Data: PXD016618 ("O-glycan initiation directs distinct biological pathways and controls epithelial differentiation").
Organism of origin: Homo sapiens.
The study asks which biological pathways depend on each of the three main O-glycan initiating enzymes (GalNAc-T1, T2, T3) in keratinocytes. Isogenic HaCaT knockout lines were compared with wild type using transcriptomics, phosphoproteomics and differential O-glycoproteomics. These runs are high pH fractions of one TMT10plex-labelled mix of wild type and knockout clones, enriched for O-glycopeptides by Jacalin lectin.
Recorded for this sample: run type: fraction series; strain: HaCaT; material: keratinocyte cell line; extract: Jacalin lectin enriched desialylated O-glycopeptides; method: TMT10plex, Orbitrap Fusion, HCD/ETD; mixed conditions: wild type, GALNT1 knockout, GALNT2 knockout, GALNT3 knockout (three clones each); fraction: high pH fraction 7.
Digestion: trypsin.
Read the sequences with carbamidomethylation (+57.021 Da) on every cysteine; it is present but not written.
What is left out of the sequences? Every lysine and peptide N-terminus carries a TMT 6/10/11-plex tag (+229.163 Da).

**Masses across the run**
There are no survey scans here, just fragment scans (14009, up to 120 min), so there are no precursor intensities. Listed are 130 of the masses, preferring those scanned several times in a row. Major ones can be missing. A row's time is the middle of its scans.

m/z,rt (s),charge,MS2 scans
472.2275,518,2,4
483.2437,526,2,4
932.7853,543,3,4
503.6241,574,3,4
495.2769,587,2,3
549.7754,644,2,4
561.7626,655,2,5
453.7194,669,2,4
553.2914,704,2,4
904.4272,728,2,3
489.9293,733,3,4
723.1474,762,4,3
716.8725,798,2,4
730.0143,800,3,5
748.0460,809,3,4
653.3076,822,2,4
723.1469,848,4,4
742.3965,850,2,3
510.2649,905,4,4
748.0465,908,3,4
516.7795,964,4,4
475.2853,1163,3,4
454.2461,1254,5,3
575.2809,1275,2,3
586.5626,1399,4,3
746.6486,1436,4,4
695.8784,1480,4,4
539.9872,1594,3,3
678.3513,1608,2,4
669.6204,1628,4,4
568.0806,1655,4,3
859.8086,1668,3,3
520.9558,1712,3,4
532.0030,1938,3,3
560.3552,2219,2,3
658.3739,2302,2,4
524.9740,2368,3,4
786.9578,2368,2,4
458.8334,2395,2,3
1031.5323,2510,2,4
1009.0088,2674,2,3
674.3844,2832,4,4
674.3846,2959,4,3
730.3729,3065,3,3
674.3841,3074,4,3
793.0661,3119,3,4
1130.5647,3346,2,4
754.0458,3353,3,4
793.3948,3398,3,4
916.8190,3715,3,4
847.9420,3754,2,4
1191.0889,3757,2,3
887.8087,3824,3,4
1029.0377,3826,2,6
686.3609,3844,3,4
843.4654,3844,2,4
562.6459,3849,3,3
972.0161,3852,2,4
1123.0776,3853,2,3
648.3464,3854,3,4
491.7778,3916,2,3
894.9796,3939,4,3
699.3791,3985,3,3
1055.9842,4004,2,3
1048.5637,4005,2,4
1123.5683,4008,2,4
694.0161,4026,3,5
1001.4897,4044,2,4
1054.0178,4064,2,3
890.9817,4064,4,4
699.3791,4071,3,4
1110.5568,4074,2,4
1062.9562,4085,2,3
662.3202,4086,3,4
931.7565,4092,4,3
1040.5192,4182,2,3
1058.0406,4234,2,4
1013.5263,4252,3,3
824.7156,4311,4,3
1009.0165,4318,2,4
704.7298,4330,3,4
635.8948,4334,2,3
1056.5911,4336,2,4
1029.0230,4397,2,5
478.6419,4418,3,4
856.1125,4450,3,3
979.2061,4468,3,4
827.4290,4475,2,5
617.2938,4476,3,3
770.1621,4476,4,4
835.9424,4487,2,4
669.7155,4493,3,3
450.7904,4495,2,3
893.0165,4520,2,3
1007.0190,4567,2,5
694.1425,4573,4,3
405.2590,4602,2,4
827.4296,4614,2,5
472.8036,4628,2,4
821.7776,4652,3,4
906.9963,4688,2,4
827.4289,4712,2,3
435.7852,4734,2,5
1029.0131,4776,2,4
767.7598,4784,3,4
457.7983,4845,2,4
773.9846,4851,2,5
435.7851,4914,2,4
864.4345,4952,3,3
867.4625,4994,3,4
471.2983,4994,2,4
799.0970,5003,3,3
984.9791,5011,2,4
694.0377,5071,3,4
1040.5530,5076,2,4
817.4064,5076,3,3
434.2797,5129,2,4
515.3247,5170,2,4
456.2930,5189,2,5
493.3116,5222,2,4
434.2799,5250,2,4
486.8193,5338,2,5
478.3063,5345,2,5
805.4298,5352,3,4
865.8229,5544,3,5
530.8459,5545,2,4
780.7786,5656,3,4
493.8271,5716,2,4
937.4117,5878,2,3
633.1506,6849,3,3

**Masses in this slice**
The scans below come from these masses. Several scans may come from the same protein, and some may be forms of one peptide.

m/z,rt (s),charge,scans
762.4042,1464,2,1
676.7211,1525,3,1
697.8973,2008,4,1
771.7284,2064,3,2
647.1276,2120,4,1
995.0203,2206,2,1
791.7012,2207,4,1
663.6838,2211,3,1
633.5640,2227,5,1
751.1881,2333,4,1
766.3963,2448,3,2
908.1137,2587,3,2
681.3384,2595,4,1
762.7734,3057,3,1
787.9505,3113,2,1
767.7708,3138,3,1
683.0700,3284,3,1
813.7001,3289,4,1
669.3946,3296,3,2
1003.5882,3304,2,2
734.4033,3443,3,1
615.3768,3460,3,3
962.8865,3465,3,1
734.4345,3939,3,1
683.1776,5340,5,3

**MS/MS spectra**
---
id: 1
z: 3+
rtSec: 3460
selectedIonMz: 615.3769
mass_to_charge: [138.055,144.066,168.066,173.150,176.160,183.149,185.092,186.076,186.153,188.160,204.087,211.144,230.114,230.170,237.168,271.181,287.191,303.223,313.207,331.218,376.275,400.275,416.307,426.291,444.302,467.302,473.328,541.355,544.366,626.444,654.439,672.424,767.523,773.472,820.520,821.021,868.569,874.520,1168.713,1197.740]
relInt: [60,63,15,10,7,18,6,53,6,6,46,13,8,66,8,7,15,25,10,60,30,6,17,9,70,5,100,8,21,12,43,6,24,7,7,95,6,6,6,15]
Annotation:
- HexNAc fragment oxonium, 138.06
- HexNAc fragment oxonium, 144.07
- HexNAc-2H2O oxonium, 168.07
- int(LP-CO), 183.15
- HexNAc-H2O oxonium, 186.08
- HexNAc oxonium, 204.09
- int(LP), 211.14
- int(TQ), 230.11
- intact tag, 230.17
- y2(2+), 237.17
- a1, 303.22
- b1, 331.22
- y1, 376.28
- a2, 416.31
- b2-H2O, 426.29
- b2, 444.30
- y2, 473.33
- b3, 541.36
- y3, 544.37
- a4, 626.44
- b4, 654.44
- y4, 672.42
- b5, 767.52
- y5, 773.47
- Y0(2+), 821.02
- b6, 868.57
- y6, 874.52
- b9, 1168.71
- y9, 1197.74
Peptide matches:
* TLPILTTQAPK with O-linked sugar of composition HexNAc1 (+203.079 Da); the site is not settled (probable)
Source protein: Collagen alpha-1(XII) chain (COL12A1, Q99715)

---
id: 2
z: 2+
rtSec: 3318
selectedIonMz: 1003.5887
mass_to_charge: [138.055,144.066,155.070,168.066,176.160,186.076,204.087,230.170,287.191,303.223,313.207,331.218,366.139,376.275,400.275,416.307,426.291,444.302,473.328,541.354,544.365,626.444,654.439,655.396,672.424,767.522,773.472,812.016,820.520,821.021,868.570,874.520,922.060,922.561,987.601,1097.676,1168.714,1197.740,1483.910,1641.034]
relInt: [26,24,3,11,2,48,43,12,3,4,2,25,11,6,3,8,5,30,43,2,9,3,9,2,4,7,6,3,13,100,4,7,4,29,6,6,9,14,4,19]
Annotation:
- HexNAc fragment oxonium, 138.06
- HexNAc fragment oxonium, 144.07
- HexNAc-2H2O oxonium, 168.07
- HexNAc-H2O oxonium, 186.08
- HexNAc oxonium, 204.09
- intact tag, 230.17
- a1, 303.22
- b1, 331.22
- HexHexNAc oxonium, 366.14
- y1, 376.28
- a2, 416.31
- b2-H2O, 426.29
- b2, 444.30
- y2, 473.33
- b3, 541.35
- y3, 544.37
- a4, 626.44
- b4, 654.44
- y4-NH3, 655.40
- y4, 672.42
- b5, 767.52
- y5, 773.47
- Y0(2+), 821.02
- b6, 868.57
- y6, 874.52
- Y1(2+), 922.56
- y7, 987.60
- b8, 1097.68
- b9, 1168.71
- y9, 1197.74
- Y0, 1641.03
Peptide matches:
* TLPILTTQAPK + O-linked sugar of composition HexNAc1Hex1 (+365.132 Da) (site open) (probable)
Source protein: Collagen alpha-1(XII) chain (COL12A1, Q99715)

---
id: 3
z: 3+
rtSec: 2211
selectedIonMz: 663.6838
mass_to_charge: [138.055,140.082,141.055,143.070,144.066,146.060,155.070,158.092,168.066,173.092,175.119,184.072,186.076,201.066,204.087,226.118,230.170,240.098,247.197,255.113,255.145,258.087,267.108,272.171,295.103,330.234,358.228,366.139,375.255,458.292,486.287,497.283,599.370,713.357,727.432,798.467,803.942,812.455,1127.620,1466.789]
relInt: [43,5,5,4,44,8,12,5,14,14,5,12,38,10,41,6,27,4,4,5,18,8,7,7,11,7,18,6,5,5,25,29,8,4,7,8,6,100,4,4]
Annotation:
- HexNAc fragment oxonium, 138.06
- HexNAc fragment oxonium, 144.07
- y1-NH3, 158.09
- HexNAc-2H2O oxonium, 168.07
- y1, 175.12
- HexNAc-H2O oxonium, 186.08
- HexNAc oxonium, 204.09
- int(PQ), 226.12
- intact tag, 230.17
- y2-NH3, 255.15
- y2, 272.17
- a1, 330.23
- b1, 358.23
- HexHexNAc oxonium, 366.14
- a2, 458.29
- b2, 486.29
- y4, 497.28
- b3, 599.37
- y6, 713.36
- b4, 727.43
- b5, 798.47
- Y0(2+), 812.46
- b8, 1127.62
Peptide matches:
* QQLQALS[+365.1322]EPQPR (probable)
Source protein: Golgi membrane protein 1 (GOLM1, Q8NBJ4)

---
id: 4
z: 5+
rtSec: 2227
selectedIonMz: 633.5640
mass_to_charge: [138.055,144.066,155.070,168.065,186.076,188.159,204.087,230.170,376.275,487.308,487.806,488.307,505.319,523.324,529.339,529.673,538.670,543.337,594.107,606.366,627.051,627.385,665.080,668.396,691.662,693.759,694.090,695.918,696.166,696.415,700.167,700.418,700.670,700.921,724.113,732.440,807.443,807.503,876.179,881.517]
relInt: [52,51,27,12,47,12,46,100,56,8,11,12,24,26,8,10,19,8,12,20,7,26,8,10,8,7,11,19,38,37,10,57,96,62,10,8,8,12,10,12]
Annotation:
- HexNAc fragment oxonium, 138.06
- HexNAc fragment oxonium, 144.07
- HexNAc-2H2O oxonium, 168.07
- HexNAc-H2O oxonium, 186.08
- HexNAc oxonium, 204.09
- intact tag, 230.17
- y1, 376.28
- y2-H2O, 487.31
- b5(2+), 487.81
- b5(2+)+i, 488.31
- y2, 505.32
- b6(2+), 523.32
- b9(3+), 538.67
- y3, 606.37
- b12(3+), 627.05
- b14(3+), 693.76
- b14(3+)+i, 694.09
- Y0(4+), 700.42
- Y0(4+)+i, 700.67
- Y0(4+)+2i, 700.92
- y5, 807.44
- b9(2+), 807.50
Peptide matches:
* SQKATAPNKPPALSNTEK, carrying O-linked sugar of composition HexNAc1Hex1 (+365.132 Da) at an undetermined site (probable)
Source protein: Low-density lipoprotein receptor-related protein 11 (LRP11, Q86VZ4)

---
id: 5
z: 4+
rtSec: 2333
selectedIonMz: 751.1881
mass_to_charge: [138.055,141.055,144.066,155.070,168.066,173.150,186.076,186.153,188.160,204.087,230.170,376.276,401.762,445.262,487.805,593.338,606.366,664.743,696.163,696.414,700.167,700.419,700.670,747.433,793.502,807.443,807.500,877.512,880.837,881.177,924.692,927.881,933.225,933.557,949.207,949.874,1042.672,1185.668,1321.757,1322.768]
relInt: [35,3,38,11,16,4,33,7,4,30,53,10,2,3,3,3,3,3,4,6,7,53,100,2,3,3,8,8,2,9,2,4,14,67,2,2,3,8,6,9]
Annotation:
- HexNAc fragment oxonium, 138.06
- HexNAc fragment oxonium, 144.07
- HexNAc-2H2O oxonium, 168.07
- HexNAc-H2O oxonium, 186.08
- HexNAc oxonium, 204.09
- intact tag, 230.17
- y1, 376.28
- b3(2+), 401.76
- b2, 445.26
- b5(2+), 487.81
- y9(2+), 593.34
- y3, 606.37
- b13(3+), 664.74
- Y0(4+), 700.42
- Y0(4+)+i, 700.67
- y5, 807.44
- b9(2+), 807.50
- y12(2+), 877.51
- Y0(3+), 933.56
- y9, 1185.67
Peptide matches:
* SQKATAPNKPPALSNTEK + O-linked sugar of composition HexNAc1 (+203.079 Da) (site open) (probable)
Source protein: Low-density lipoprotein receptor-related protein 11 (LRP11, Q86VZ4)

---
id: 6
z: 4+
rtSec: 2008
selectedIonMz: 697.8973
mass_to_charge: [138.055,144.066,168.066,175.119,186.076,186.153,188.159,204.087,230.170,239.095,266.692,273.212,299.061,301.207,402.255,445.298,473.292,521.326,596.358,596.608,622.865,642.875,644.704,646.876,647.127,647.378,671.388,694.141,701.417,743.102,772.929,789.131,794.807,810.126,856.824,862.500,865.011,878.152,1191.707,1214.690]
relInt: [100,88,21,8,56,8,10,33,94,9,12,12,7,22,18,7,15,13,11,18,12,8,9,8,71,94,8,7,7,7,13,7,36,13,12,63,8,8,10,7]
Annotation:
- HexNAc fragment oxonium, 138.06
- HexNAc fragment oxonium, 144.07
- HexNAc-2H2O oxonium, 168.07
- y1, 175.12
- HexNAc-H2O oxonium, 186.08
- HexNAc oxonium, 204.09
- intact tag, 230.17
- y2(2+), 266.69
- a1, 273.21
- b1, 301.21
- b2, 402.26
- a3, 445.30
- b3, 473.29
- b6(2+), 521.33
- Y0(4+), 596.36
- Y0(4+)+i, 596.61
- y9(2+), 622.87
- Y1(4+), 647.13
- Y1(4+)+i, 647.38
- y10(2+), 671.39
- Y0(3+), 794.81
- Y1(3+), 862.50
- Y0(2+), 1191.71
Peptide matches:
* ATAPNKPPALSNTEKR, carrying O-linked sugar of composition HexNAc2 (+406.159 Da) at an undetermined site (probable)
Source protein: Low-density lipoprotein receptor-related protein 11 (LRP11, Q86VZ4)

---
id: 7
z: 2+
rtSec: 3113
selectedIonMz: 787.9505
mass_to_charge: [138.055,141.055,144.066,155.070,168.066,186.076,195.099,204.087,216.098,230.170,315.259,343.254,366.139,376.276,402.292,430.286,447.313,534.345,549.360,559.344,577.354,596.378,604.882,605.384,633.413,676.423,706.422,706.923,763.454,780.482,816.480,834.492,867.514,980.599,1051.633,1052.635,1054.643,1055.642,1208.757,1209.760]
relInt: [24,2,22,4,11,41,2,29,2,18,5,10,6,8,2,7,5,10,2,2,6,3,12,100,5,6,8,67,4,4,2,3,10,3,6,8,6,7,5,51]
Annotation:
- HexNAc fragment oxonium, 138.06
- HexNAc fragment oxonium, 144.07
- HexNAc-2H2O oxonium, 168.07
- HexNAc-H2O oxonium, 186.08
- HexNAc oxonium, 204.09
- intact tag, 230.17
- a1, 315.26
- b1, 343.25
- HexHexNAc oxonium, 366.14
- y1, 376.28
- a2, 402.29
- b2, 430.29
- y2, 447.31
- y3, 534.35
- a3, 549.36
- b3-H2O, 559.34
- b3, 577.35
- Y0(2+), 605.38
- y4, 633.41
- b4, 676.42
- Y1(2+), 706.92
- b5, 763.45
- y5, 780.48
- b6-H2O, 816.48
- b6, 834.49
- y6, 867.51
- Y0, 1209.76
Peptide matches:
* LSFVSAK with O-linked sugar of composition HexNAc1Hex1 (+365.132 Da) (unlocalised) (probable)
Source protein: Nectin-2 (NECTIN2, Q92692)

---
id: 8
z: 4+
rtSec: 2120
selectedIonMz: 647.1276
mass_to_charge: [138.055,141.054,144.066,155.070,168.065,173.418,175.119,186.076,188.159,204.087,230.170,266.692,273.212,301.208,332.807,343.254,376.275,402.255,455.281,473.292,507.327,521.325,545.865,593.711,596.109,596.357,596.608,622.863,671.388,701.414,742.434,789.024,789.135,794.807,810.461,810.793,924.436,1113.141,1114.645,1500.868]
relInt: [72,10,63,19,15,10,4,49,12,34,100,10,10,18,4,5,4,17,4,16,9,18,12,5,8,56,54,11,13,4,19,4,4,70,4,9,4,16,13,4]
Annotation:
- HexNAc fragment oxonium, 138.06
- HexNAc fragment oxonium, 144.07
- HexNAc-2H2O oxonium, 168.07
- y1, 175.12
- HexNAc-H2O oxonium, 186.08
- HexNAc oxonium, 204.09
- intact tag, 230.17
- y2(2+), 266.69
- a1, 273.21
- b1, 301.21
- b2, 402.26
- b3-H2O, 455.28
- b3, 473.29
- b6(2+), 521.33
- Y0(4+), 596.36
- Y0(4+)+i, 596.61
- y9(2+), 622.86
- y10(2+), 671.39
- Y0(3+), 794.81
Peptide matches:
* ATAPNKPPALSNTEKR + O-linked sugar of composition HexNAc1 (+203.079 Da) (site open) (probable)
Source protein: Low-density lipoprotein receptor-related protein 11 (LRP11, Q86VZ4)

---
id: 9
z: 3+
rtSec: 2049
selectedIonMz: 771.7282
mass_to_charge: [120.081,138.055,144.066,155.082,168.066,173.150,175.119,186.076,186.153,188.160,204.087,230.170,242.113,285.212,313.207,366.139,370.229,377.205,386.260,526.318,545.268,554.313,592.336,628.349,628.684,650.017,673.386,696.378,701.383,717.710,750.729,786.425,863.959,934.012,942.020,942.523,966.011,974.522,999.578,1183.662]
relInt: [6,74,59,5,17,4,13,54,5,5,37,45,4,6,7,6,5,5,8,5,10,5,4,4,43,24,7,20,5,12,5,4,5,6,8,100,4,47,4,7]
Annotation: none made
Peptide matches: no peptide assigned

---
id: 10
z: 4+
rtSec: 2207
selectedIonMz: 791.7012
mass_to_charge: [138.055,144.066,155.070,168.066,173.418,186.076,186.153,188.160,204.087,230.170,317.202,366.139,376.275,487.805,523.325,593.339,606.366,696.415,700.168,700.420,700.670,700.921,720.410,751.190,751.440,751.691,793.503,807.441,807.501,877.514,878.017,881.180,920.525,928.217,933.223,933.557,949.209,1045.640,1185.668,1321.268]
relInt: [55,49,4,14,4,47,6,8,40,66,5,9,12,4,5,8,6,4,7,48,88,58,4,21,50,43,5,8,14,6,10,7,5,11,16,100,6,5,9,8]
Annotation:
- HexNAc fragment oxonium, 138.06
- HexNAc fragment oxonium, 144.07
- HexNAc-2H2O oxonium, 168.07
- HexNAc-H2O oxonium, 186.08
- HexNAc oxonium, 204.09
- intact tag, 230.17
- b1, 317.20
- HexHexNAc oxonium, 366.14
- y1, 376.28
- b5(2+), 487.81
- b6(2+), 523.33
- y9(2+), 593.34
- y3, 606.37
- Y0(4+), 700.42
- Y0(4+)+i, 700.67
- Y0(4+)+2i, 700.92
- y4, 720.41
- Y1(4+), 751.19
- Y1(4+)+i, 751.44
- Y1(4+)+2i, 751.69
- y5, 807.44
- b9(2+), 807.50
- y12(2+), 877.51
- y12(2+)+i, 878.02
- y6, 920.53
- Y0(3+), 933.56
- b6, 1045.64
- y9, 1185.67
Peptide matches:
* SQKATAPNKPPALSNTEK and O-linked sugar of composition HexNAc1Hex1 (+365.132 Da), position not fixed by the fragments (probable)
Source protein: Low-density lipoprotein receptor-related protein 11 (LRP11, Q86VZ4)

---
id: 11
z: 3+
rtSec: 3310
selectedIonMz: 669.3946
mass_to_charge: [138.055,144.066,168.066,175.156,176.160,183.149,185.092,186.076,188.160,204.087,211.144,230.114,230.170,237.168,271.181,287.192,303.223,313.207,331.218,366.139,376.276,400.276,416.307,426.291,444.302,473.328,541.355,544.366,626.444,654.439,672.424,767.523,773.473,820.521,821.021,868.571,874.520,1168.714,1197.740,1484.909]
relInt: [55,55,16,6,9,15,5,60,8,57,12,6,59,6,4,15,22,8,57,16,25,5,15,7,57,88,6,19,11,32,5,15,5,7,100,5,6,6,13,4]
Annotation:
- HexNAc fragment oxonium, 138.06
- HexNAc fragment oxonium, 144.07
- HexNAc-2H2O oxonium, 168.07
- int(LP-CO), 183.15
- HexNAc-H2O oxonium, 186.08
- HexNAc oxonium, 204.09
- int(LP), 211.14
- int(TQ), 230.11
- intact tag, 230.17
- y2(2+), 237.17
- a1, 303.22
- b1, 331.22
- HexHexNAc oxonium, 366.14
- y1, 376.28
- a2, 416.31
- b2-H2O, 426.29
- b2, 444.30
- y2, 473.33
- b3, 541.36
- y3, 544.37
- a4, 626.44
- b4, 654.44
- y4, 672.42
- b5, 767.52
- y5, 773.47
- Y0(2+), 821.02
- b6, 868.57
- y6, 874.52
- b9, 1168.71
- y9, 1197.74
Peptide matches:
* TLPILTTQAPK with O-linked sugar of composition HexNAc1Hex1 (+365.132 Da) (unlocalised) (probable)
Source protein: Collagen alpha-1(XII) chain (COL12A1, Q99715)

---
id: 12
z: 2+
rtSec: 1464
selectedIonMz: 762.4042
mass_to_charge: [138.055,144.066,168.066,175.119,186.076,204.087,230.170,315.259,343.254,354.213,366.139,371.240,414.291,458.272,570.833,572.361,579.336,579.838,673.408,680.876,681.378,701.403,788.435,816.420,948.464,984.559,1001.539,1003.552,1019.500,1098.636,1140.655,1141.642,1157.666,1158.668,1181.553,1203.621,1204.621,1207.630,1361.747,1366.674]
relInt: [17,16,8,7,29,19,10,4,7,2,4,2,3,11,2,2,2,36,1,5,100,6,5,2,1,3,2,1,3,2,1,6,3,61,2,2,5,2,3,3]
Annotation:
- HexNAc fragment oxonium, 138.06
- HexNAc fragment oxonium, 144.07
- HexNAc-2H2O oxonium, 168.07
- y1, 175.12
- HexNAc-H2O oxonium, 186.08
- HexNAc oxonium, 204.09
- intact tag, 230.17
- a1, 315.26
- b1, 343.25
- y3-NH3, 354.21
- HexHexNAc oxonium, 366.14
- y3, 371.24
- b2, 414.29
- y4, 458.27
- b4, 572.36
- Y0(2+), 579.84
- a5, 673.41
- Y1(2+), 681.38
- b5, 701.40
- b6, 788.44
- y8, 816.42
- b8, 984.56
- Y0, 1158.67
- Y1, 1361.75
Peptide matches:
* LAGTESPVR + O-linked sugar of composition HexNAc1Hex1 (+365.132 Da) (site open) (probable)
Source protein: Transferrin receptor protein 1 (TFRC, P02786)

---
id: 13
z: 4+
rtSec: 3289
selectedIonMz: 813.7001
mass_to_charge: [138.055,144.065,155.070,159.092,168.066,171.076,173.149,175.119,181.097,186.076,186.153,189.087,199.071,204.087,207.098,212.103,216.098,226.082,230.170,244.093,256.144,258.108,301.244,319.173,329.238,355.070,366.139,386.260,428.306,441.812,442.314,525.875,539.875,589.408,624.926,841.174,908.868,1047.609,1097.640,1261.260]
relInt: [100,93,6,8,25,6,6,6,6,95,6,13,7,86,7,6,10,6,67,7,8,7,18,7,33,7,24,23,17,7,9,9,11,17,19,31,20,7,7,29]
Annotation:
- HexNAc fragment oxonium, 138.06
- HexNAc fragment oxonium, 144.07
- HexNAc-2H2O oxonium, 168.07
- y1, 175.12
- HexNAc-H2O oxonium, 186.08
- HexNAc oxonium, 204.09
- y4-NH3(2+), 216.10
- intact tag, 230.17
- a1, 301.24
- y3, 319.17
- b1, 329.24
- HexHexNAc oxonium, 366.14
- b2, 428.31
- b4(2+), 441.81
- b6(2+), 539.88
- b7(2+), 589.41
- b8(2+), 624.93
- Y0(3+), 841.17
- Y1(3+), 908.87
- y18(2+), 1047.61
- Y0(2+), 1261.26
Peptide matches:
* VVPKPVVAPTLSVVQTEGSR and O-linked sugar of composition HexNAc2Hex2 (+730.264 Da), position not fixed by the fragments (probable)
Source protein: Semaphorin-4D (SEMA4D, Q92854)

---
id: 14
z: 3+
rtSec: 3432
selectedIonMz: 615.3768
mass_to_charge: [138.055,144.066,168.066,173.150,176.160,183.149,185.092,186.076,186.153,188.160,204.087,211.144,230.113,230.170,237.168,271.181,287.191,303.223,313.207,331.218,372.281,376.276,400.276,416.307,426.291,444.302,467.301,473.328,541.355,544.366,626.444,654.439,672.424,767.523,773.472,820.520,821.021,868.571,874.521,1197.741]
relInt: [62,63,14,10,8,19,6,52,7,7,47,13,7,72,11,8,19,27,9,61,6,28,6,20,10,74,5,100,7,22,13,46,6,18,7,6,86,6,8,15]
Annotation:
- HexNAc fragment oxonium, 138.06
- HexNAc fragment oxonium, 144.07
- HexNAc-2H2O oxonium, 168.07
- int(LP-CO), 183.15
- HexNAc-H2O oxonium, 186.08
- HexNAc oxonium, 204.09
- int(LP), 211.14
- int(TQ), 230.11
- intact tag, 230.17
- y2(2+), 237.17
- a1, 303.22
- b1, 331.22
- y1, 376.28
- a2, 416.31
- b2-H2O, 426.29
- b2, 444.30
- y2, 473.33
- b3, 541.36
- y3, 544.37
- a4, 626.44
- b4, 654.44
- y4, 672.42
- b5, 767.52
- y5, 773.47
- Y0(2+), 821.02
- b6, 868.57
- y6, 874.52
- y9, 1197.74
Peptide matches:
* TLPILTTQAPK with O-linked sugar of composition HexNAc1 (+203.079 Da); the site is not settled (probable)
Source protein: Collagen alpha-1(XII) chain (COL12A1, Q99715)

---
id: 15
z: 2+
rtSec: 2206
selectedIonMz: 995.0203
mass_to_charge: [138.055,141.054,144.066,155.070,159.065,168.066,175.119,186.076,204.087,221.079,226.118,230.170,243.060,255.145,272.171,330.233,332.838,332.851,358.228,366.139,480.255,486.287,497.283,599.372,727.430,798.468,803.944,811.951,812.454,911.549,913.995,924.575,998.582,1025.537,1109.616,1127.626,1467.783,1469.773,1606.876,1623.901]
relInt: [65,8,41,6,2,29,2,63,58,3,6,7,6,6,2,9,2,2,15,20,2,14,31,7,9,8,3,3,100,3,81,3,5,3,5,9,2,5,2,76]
Annotation:
- HexNAc fragment oxonium, 138.06
- HexNAc fragment oxonium, 144.07
- HexNAc-2H2O oxonium, 168.07
- y1, 175.12
- HexNAc-H2O oxonium, 186.08
- HexNAc oxonium, 204.09
- int(PQ), 226.12
- intact tag, 230.17
- y2-NH3, 255.15
- y2, 272.17
- a1, 330.23
- b1, 358.23
- HexHexNAc oxonium, 366.14
- y4-NH3, 480.26
- b2, 486.29
- y4, 497.28
- b3, 599.37
- b4, 727.43
- b5, 798.47
- Y0(2+), 812.45
- b6, 911.55
- Y1(2+), 914.00
- b7, 998.58
- y9, 1025.54
- b8-H2O, 1109.62
- b8, 1127.63
- Y0, 1623.90
Peptide matches:
* QQLQALS[+365.1322]EPQPR (probable)
Source protein: Golgi membrane protein 1 (GOLM1, Q8NBJ4)

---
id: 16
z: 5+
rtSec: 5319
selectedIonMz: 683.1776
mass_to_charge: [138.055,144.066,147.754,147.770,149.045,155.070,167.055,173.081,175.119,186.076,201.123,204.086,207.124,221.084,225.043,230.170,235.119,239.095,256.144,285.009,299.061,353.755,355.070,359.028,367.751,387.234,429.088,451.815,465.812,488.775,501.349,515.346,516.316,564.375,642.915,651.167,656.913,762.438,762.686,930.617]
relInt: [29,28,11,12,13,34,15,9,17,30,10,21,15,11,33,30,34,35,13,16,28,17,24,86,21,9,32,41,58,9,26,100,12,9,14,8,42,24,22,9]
Annotation: none made
Peptide matches: none found

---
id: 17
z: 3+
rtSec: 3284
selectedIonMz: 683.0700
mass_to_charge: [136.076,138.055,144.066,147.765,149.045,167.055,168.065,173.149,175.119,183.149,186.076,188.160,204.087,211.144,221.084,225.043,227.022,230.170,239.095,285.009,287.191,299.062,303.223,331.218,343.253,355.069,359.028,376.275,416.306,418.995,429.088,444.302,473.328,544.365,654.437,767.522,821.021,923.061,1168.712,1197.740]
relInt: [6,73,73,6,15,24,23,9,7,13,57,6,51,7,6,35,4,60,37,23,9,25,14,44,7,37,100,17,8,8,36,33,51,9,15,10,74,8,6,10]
Annotation:
- HexNAc fragment oxonium, 138.06
- HexNAc fragment oxonium, 144.07
- HexNAc-2H2O oxonium, 168.07
- int(LP-CO), 183.15
- HexNAc-H2O oxonium, 186.08
- HexNAc oxonium, 204.09
- int(LP), 211.14
- intact tag, 230.17
- a1, 303.22
- b1, 331.22
- y1, 376.28
- a2, 416.31
- b2, 444.30
- y2, 473.33
- y3, 544.37
- b4, 654.44
- b5, 767.52
- Y0(2+), 821.02
- b9, 1168.71
- y9, 1197.74
Peptide matches:
* TLPILTTQAPK plus O-linked sugar of composition HexNAc2 (+406.159 Da), site not determined (probable)
Source protein: Collagen alpha-1(XII) chain (COL12A1, Q99715)

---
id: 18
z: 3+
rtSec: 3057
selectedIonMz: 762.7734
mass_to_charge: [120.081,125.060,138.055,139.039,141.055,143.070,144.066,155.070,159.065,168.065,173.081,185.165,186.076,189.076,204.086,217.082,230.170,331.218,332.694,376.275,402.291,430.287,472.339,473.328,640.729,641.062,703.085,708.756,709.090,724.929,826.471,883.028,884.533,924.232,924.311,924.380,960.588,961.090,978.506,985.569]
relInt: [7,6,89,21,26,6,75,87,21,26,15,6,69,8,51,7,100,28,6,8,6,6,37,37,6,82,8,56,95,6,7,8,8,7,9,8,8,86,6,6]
Annotation:
- immonium F, 120.08
- HexNAc fragment oxonium, 138.06
- HexNAc fragment oxonium, 144.07
- HexNAc-2H2O oxonium, 168.07
- HexNAc-H2O oxonium, 186.08
- HexNAc oxonium, 204.09
- intact tag, 230.17
- b1, 331.22
- y1, 376.28
- a2, 402.29
- b2, 430.29
- y4(2+), 472.34
- y2, 473.33
- Y0(3+), 641.06
- Y1(3+), 708.76
- Y1(3+)+i, 709.09
- b9(2+), 724.93
- Y0(2+), 961.09
- b7, 978.51
Peptide matches:
* TVTFANDLKPK + O-linked sugar of composition HexNAc1Hex1 (+365.132 Da) (site open) (probable)
Source protein: Inhibitor of nuclear factor kappa-B kinase-interacting protein (IKBIP, Q70UQ0)

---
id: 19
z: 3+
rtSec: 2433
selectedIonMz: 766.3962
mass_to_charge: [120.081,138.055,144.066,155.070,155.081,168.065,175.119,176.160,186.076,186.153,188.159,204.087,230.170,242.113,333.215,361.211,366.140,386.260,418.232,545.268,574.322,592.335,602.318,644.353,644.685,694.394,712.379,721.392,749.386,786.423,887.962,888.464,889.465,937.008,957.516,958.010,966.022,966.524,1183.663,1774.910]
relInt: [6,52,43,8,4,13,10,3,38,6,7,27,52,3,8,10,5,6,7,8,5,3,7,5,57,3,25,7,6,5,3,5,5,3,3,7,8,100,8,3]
Annotation:
- immonium F, 120.08
- HexNAc fragment oxonium, 138.06
- HexNAc fragment oxonium, 144.07
- int(GP), 155.08
- HexNAc-2H2O oxonium, 168.07
- y1, 175.12
- HexNAc-H2O oxonium, 186.08
- HexNAc oxonium, 204.09
- intact tag, 230.17
- int(GPS), 242.11
- a1, 333.22
- b1, 361.21
- HexHexNAc oxonium, 366.14
- b2, 418.23
- y5, 545.27
- a4, 574.32
- y9(2+), 592.34
- b4, 602.32
- Y0(3+), 644.69
- b9(2+), 694.39
- Y1(3+), 712.38
- a5, 721.39
- b5, 749.39
- y13(2+), 786.42
- Y0(2+), 966.52
- y9, 1183.66
Peptide matches:
* MGPSFPSPKPGSER plus O-linked sugar of composition HexNAc1Hex1 (+365.132 Da), site not determined (probable)
Source protein: Nectin-2 (NECTIN2, Q92692)

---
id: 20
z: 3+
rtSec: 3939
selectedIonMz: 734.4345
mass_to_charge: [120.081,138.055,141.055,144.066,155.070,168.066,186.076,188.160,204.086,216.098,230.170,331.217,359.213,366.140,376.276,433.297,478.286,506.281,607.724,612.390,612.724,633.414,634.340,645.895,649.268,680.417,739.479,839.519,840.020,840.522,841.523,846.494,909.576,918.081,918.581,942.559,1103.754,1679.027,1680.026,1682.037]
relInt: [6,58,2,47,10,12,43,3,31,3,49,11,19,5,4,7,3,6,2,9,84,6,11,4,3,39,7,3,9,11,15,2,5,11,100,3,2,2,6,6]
Annotation:
- immonium F, 120.08
- HexNAc fragment oxonium, 138.06
- HexNAc fragment oxonium, 144.07
- HexNAc-2H2O oxonium, 168.07
- HexNAc-H2O oxonium, 186.08
- HexNAc oxonium, 204.09
- intact tag, 230.17
- a1, 331.22
- b1, 359.21
- HexHexNAc oxonium, 366.14
- y1, 376.28
- y2, 433.30
- a2, 478.29
- b2, 506.28
- Y0(3+), 612.72
- y4, 633.41
- b3, 634.34
- b7(2+), 645.90
- Y1(3+), 680.42
- y9(2+), 739.48
- b5, 846.49
- Y0(2+), 918.58
- y6, 1103.75
Peptide matches:
* EFQVLKS[+365.1322]LGK (probable)
Source protein: Beta-galactoside alpha-2,6-sialyltransferase 1 (ST6GAL1, P15907)

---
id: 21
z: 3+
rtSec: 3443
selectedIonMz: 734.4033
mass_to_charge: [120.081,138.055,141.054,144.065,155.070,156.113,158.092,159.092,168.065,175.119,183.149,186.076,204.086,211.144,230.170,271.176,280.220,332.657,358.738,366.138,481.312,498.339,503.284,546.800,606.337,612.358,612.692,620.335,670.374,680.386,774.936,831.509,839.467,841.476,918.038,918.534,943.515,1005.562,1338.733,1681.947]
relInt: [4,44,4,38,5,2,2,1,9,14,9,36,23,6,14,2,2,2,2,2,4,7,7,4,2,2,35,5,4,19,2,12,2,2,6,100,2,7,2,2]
Annotation:
- immonium F, 120.08
- HexNAc fragment oxonium, 138.06
- HexNAc fragment oxonium, 144.07
- y1-NH3, 158.09
- HexNAc-2H2O oxonium, 168.07
- y1, 175.12
- int(PL-CO), 183.15
- HexNAc-H2O oxonium, 186.08
- HexNAc oxonium, 204.09
- int(PL), 211.14
- intact tag, 230.17
- y2-NH3, 271.18
- b2(2+), 358.74
- HexHexNAc oxonium, 366.14
- y4-NH3, 481.31
- y4, 498.34
- b5(2+), 503.28
- b6(2+), 546.80
- Y0(3+), 612.69
- b7(2+), 620.34
- Y1(3+), 680.39
- b10(2+), 774.94
- y7, 831.51
- Y0(2+), 918.53
- b5, 1005.56
- b8, 1338.73
Peptide matches:
* KESSDSFVPLLR with O-linked sugar of composition HexNAc1Hex1 (+365.132 Da); the site is not settled (probable)
Source protein: Polypeptide N-acetylgalactosaminyltransferase 12 (GALNT12, Q8IXK2)

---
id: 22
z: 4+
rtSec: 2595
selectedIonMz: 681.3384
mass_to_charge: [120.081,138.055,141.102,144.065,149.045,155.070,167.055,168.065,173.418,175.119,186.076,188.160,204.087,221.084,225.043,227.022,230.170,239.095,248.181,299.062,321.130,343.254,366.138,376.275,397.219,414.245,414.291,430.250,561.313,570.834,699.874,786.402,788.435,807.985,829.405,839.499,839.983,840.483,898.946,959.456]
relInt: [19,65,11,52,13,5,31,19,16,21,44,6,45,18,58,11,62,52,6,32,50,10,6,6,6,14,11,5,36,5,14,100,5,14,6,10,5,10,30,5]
Annotation:
- immonium F, 120.08
- HexNAc fragment oxonium, 138.06
- HexNAc fragment oxonium, 144.07
- HexNAc-2H2O oxonium, 168.07
- y1, 175.12
- HexNAc-H2O oxonium, 186.08
- HexNAc oxonium, 204.09
- intact tag, 230.17
- b1, 343.25
- HexHexNAc oxonium, 366.14
- y4-NH3, 397.22
- y4, 414.25
- b2, 414.29
- y5, 561.31
- b9(2+), 570.83
- b11(2+), 699.87
- Y0(3+), 786.40
- b6, 788.44
- b15(2+), 898.95
- y9, 959.46
Peptide matches:
* LAGTESPVREEPGEDFPAAR plus O-linked sugar of composition HexNAc1Hex1 (+365.132 Da), site not determined (probable)
Source protein: Transferrin receptor protein 1 (TFRC, P02786)

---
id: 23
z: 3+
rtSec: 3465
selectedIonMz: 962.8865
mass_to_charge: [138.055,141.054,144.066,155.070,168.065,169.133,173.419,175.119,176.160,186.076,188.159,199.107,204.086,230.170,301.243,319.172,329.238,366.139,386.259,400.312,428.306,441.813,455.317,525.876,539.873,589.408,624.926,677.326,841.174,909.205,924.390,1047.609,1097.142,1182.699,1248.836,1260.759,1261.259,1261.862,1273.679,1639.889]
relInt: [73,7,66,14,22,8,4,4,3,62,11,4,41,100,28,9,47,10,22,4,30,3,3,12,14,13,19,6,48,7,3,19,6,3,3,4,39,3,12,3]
Annotation:
- HexNAc fragment oxonium, 138.06
- HexNAc fragment oxonium, 144.07
- HexNAc-2H2O oxonium, 168.07
- y1, 175.12
- HexNAc-H2O oxonium, 186.08
- int(PT), 199.11
- HexNAc oxonium, 204.09
- intact tag, 230.17
- a1, 301.24
- y3, 319.17
- b1, 329.24
- HexHexNAc oxonium, 366.14
- a2, 400.31
- b2, 428.31
- b4(2+), 441.81
- int(PK), 455.32
- b6(2+), 539.87
- b7(2+), 589.41
- b8(2+), 624.93
- y6, 677.33
- Y0(3+), 841.17
- y18(2+), 1047.61
- y19(2+), 1097.14
- b8, 1248.84
- Y0(2+), 1261.26
- y12, 1273.68
- y16, 1639.89
Peptide matches:
* VVPKPVVAPTLSVVQTEGSR + O-linked sugar of composition HexNAc1Hex1 (+365.132 Da) (site open) (probable)
Source protein: Semaphorin-4D (SEMA4D, Q92854)

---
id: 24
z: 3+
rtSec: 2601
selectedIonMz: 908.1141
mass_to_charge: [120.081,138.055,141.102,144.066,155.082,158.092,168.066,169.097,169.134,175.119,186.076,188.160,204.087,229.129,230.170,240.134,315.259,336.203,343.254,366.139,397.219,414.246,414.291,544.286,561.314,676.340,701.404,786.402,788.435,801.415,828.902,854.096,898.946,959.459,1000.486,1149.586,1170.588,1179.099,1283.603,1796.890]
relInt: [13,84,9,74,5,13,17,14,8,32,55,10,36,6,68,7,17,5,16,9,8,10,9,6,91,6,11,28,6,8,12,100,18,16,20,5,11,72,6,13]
Annotation:
- immonium F, 120.08
- HexNAc fragment oxonium, 138.06
- int(PA-CO), 141.10
- HexNAc fragment oxonium, 144.07
- int(PG), 155.08
- y1-NH3, 158.09
- HexNAc-2H2O oxonium, 168.07
- int(PA), 169.10
- y1, 175.12
- HexNAc-H2O oxonium, 186.08
- HexNAc oxonium, 204.09
- y2-NH3, 229.13
- intact tag, 230.17
- int(PAA), 240.13
- a1, 315.26
- b1, 343.25
- HexHexNAc oxonium, 366.14
- y4-NH3, 397.22
- y4, 414.25
- b2, 414.29
- y5-NH3, 544.29
- y5, 561.31
- y6, 676.34
- b5, 701.40
- Y0(3+), 786.40
- b6, 788.44
- y15(2+), 828.90
- Y1(3+), 854.10
- b15(2+), 898.95
- y9, 959.46
- Y0(2+), 1179.10
- b15, 1796.89
Peptide matches:
* LAGTESPVREEPGEDFPAAR, carrying O-linked sugar of composition HexNAc1Hex1 (+365.132 Da) at an undetermined site (probable)
Source protein: Transferrin receptor protein 1 (TFRC, P02786)

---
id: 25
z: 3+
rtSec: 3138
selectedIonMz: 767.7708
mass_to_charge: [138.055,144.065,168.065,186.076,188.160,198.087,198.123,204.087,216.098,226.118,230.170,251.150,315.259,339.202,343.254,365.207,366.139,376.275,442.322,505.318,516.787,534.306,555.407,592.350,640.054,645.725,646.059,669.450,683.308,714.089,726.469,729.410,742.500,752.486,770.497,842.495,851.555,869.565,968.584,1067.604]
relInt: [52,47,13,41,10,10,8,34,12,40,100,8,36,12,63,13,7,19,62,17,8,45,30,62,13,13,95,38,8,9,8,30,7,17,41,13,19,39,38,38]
Annotation:
- HexNAc fragment oxonium, 138.06
- HexNAc fragment oxonium, 144.07
- HexNAc-2H2O oxonium, 168.07
- HexNAc-H2O oxonium, 186.08
- int(NT-H2O), 198.09
- int(PQ-CO), 198.12
- HexNAc oxonium, 204.09
- int(NT), 216.10
- int(PQ), 226.12
- intact tag, 230.17
- int(LH), 251.15
- a1, 315.26
- int(PQL), 339.20
- b1, 343.25
- y4(2+), 365.21
- HexHexNAc oxonium, 366.14
- y1, 376.28
- b2, 442.32
- y2, 505.32
- y7(2+), 534.31
- b3, 555.41
- y3, 592.35
- Y0(3+), 646.06
- b4, 669.45
- y4, 729.41
- a5, 742.50
- b5-H2O, 752.49
- b5, 770.50
- y5, 842.50
- b6-H2O, 851.56
- b6, 869.57
- Y0(2+), 968.58
- y7, 1067.60
Peptide matches:
* IVINTVPQLHSEK with O-linked sugar of composition HexNAc1Hex1 (+365.132 Da); the site is not settled (probable)
Source protein: Semaphorin-4D (SEMA4D, Q92854)

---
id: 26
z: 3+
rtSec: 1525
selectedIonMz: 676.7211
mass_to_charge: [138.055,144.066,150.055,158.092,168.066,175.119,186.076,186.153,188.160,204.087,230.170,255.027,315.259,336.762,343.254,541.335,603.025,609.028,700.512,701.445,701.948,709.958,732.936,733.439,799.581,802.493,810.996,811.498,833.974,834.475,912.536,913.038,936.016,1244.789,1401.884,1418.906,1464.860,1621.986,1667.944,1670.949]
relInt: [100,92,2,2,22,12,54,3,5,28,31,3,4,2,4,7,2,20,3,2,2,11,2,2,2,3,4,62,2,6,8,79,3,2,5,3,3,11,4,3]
Annotation:
- HexNAc fragment oxonium, 138.06
- HexNAc fragment oxonium, 144.07
- y1-NH3, 158.09
- HexNAc-2H2O oxonium, 168.07
- y1, 175.12
- HexNAc-H2O oxonium, 186.08
- HexNAc oxonium, 204.09
- intact tag, 230.17
- a1, 315.26
- b1, 343.25
- Y1(3+), 541.34
- b2, 700.51
- Y0(2+), 709.96
- b3, 799.58
- Y1(2+), 811.50
- b8, 1244.79
- Y0, 1418.91
- Y1, 1621.99
Peptide matches:
* LKVSSTAVR, carrying O-linked sugar of composition HexNAc3 (+609.238 Da) at an undetermined site (probable)
Source protein: Low-density lipoprotein receptor (LDLR, P01130)

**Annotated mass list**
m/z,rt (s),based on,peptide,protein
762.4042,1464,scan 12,LAGTESPVR with O-linked sugar of composition HexNAc1Hex1 (+365.132 Da); the site is not settled,TFRC
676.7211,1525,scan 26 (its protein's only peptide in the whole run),"LKVSSTAVR and O-linked sugar of composition HexNAc3 (+609.238 Da), position not fixed by the fragments",LDLR (rests on one peptide)
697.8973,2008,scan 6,"ATAPNKPPALSNTEKR plus O-linked sugar of composition HexNAc2 (+406.159 Da), site not determined",LRP11
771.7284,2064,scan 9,unlabelled,-
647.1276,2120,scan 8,"ATAPNKPPALSNTEKR and O-linked sugar of composition HexNAc1 (+203.079 Da), position not fixed by the fragments",LRP11
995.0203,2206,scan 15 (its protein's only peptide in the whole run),QQLQALS[+365.1322]EPQPR,GOLM1 (rests on one peptide)
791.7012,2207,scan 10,SQKATAPNKPPALSNTEK with O-linked sugar of composition HexNAc1Hex1 (+365.132 Da) (unlocalised),LRP11
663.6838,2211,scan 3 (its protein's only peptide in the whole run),QQLQALS[+365.1322]EPQPR,GOLM1 (rests on one peptide)
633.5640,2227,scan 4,"SQKATAPNKPPALSNTEK, carrying O-linked sugar of composition HexNAc1Hex1 (+365.132 Da) at an undetermined site",LRP11
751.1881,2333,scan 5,SQKATAPNKPPALSNTEK with O-linked sugar of composition HexNAc1 (+203.079 Da) (unlocalised),LRP11
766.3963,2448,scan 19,MGPSFPSPKPGSER with O-linked sugar of composition HexNAc1Hex1 (+365.132 Da) (unlocalised),NECTIN2
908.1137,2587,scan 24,LAGTESPVREEPGEDFPAAR with O-linked sugar of composition HexNAc1Hex1 (+365.132 Da); the site is not settled,TFRC
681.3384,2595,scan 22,"LAGTESPVREEPGEDFPAAR and O-linked sugar of composition HexNAc1Hex1 (+365.132 Da), position not fixed by the fragments",TFRC
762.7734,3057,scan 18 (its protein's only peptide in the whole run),"TVTFANDLKPK plus O-linked sugar of composition HexNAc1Hex1 (+365.132 Da), site not determined",IKBIP (rests on one peptide)
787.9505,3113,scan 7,LSFVSAK with O-linked sugar of composition HexNAc1Hex1 (+365.132 Da) (unlocalised),NECTIN2
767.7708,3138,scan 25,IVINTVPQLHSEK with O-linked sugar of composition HexNAc1Hex1 (+365.132 Da); the site is not settled,SEMA4D
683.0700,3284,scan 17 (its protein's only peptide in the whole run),"TLPILTTQAPK plus O-linked sugar of composition HexNAc2 (+406.159 Da), site not determined",COL12A1 (rests on one peptide)
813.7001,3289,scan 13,"VVPKPVVAPTLSVVQTEGSR plus O-linked sugar of composition HexNAc2Hex2 (+730.264 Da), site not determined",SEMA4D
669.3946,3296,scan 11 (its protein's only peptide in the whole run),"TLPILTTQAPK, carrying O-linked sugar of composition HexNAc1Hex1 (+365.132 Da) at an undetermined site",COL12A1 (rests on one peptide)
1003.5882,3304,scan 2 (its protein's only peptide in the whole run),TLPILTTQAPK with O-linked sugar of composition HexNAc1Hex1 (+365.132 Da) (unlocalised),COL12A1 (rests on one peptide)
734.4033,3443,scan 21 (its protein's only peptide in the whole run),KESSDSFVPLLR with O-linked sugar of composition HexNAc1Hex1 (+365.132 Da) (unlocalised),GALNT12 (rests on one peptide)
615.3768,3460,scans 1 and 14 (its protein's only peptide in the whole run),"TLPILTTQAPK plus O-linked sugar of composition HexNAc1 (+203.079 Da), site not determined",COL12A1 (rests on one peptide)
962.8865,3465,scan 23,VVPKPVVAPTLSVVQTEGSR + O-linked sugar of composition HexNAc1Hex1 (+365.132 Da) (site open),SEMA4D
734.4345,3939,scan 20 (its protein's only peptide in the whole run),EFQVLKS[+365.1322]LGK,ST6GAL1 (rests on one peptide)
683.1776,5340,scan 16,unlabelled,-

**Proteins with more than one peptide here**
- Scans 4, 5, 6, 8 and 10: 2 peptides of Low-density lipoprotein receptor-related protein 11 (LRP11, Q86VZ4). These scans cover residues 382-400 of its 500 residues.
- Scans 7 and 19: 2 peptides of Nectin-2 (NECTIN2, Q92692). These scans cover residues 89-109 of its 538 residues.
- Scans 12, 22 and 24: 2 peptides of Transferrin receptor protein 1 (TFRC, P02786). These scans cover residues 101-120 of its 760 residues.
- Scans 13, 23 and 25: 2 peptides of Semaphorin-4D (SEMA4D, Q92854). These scans cover residues 648-667 and 712-724 of its 862 residues.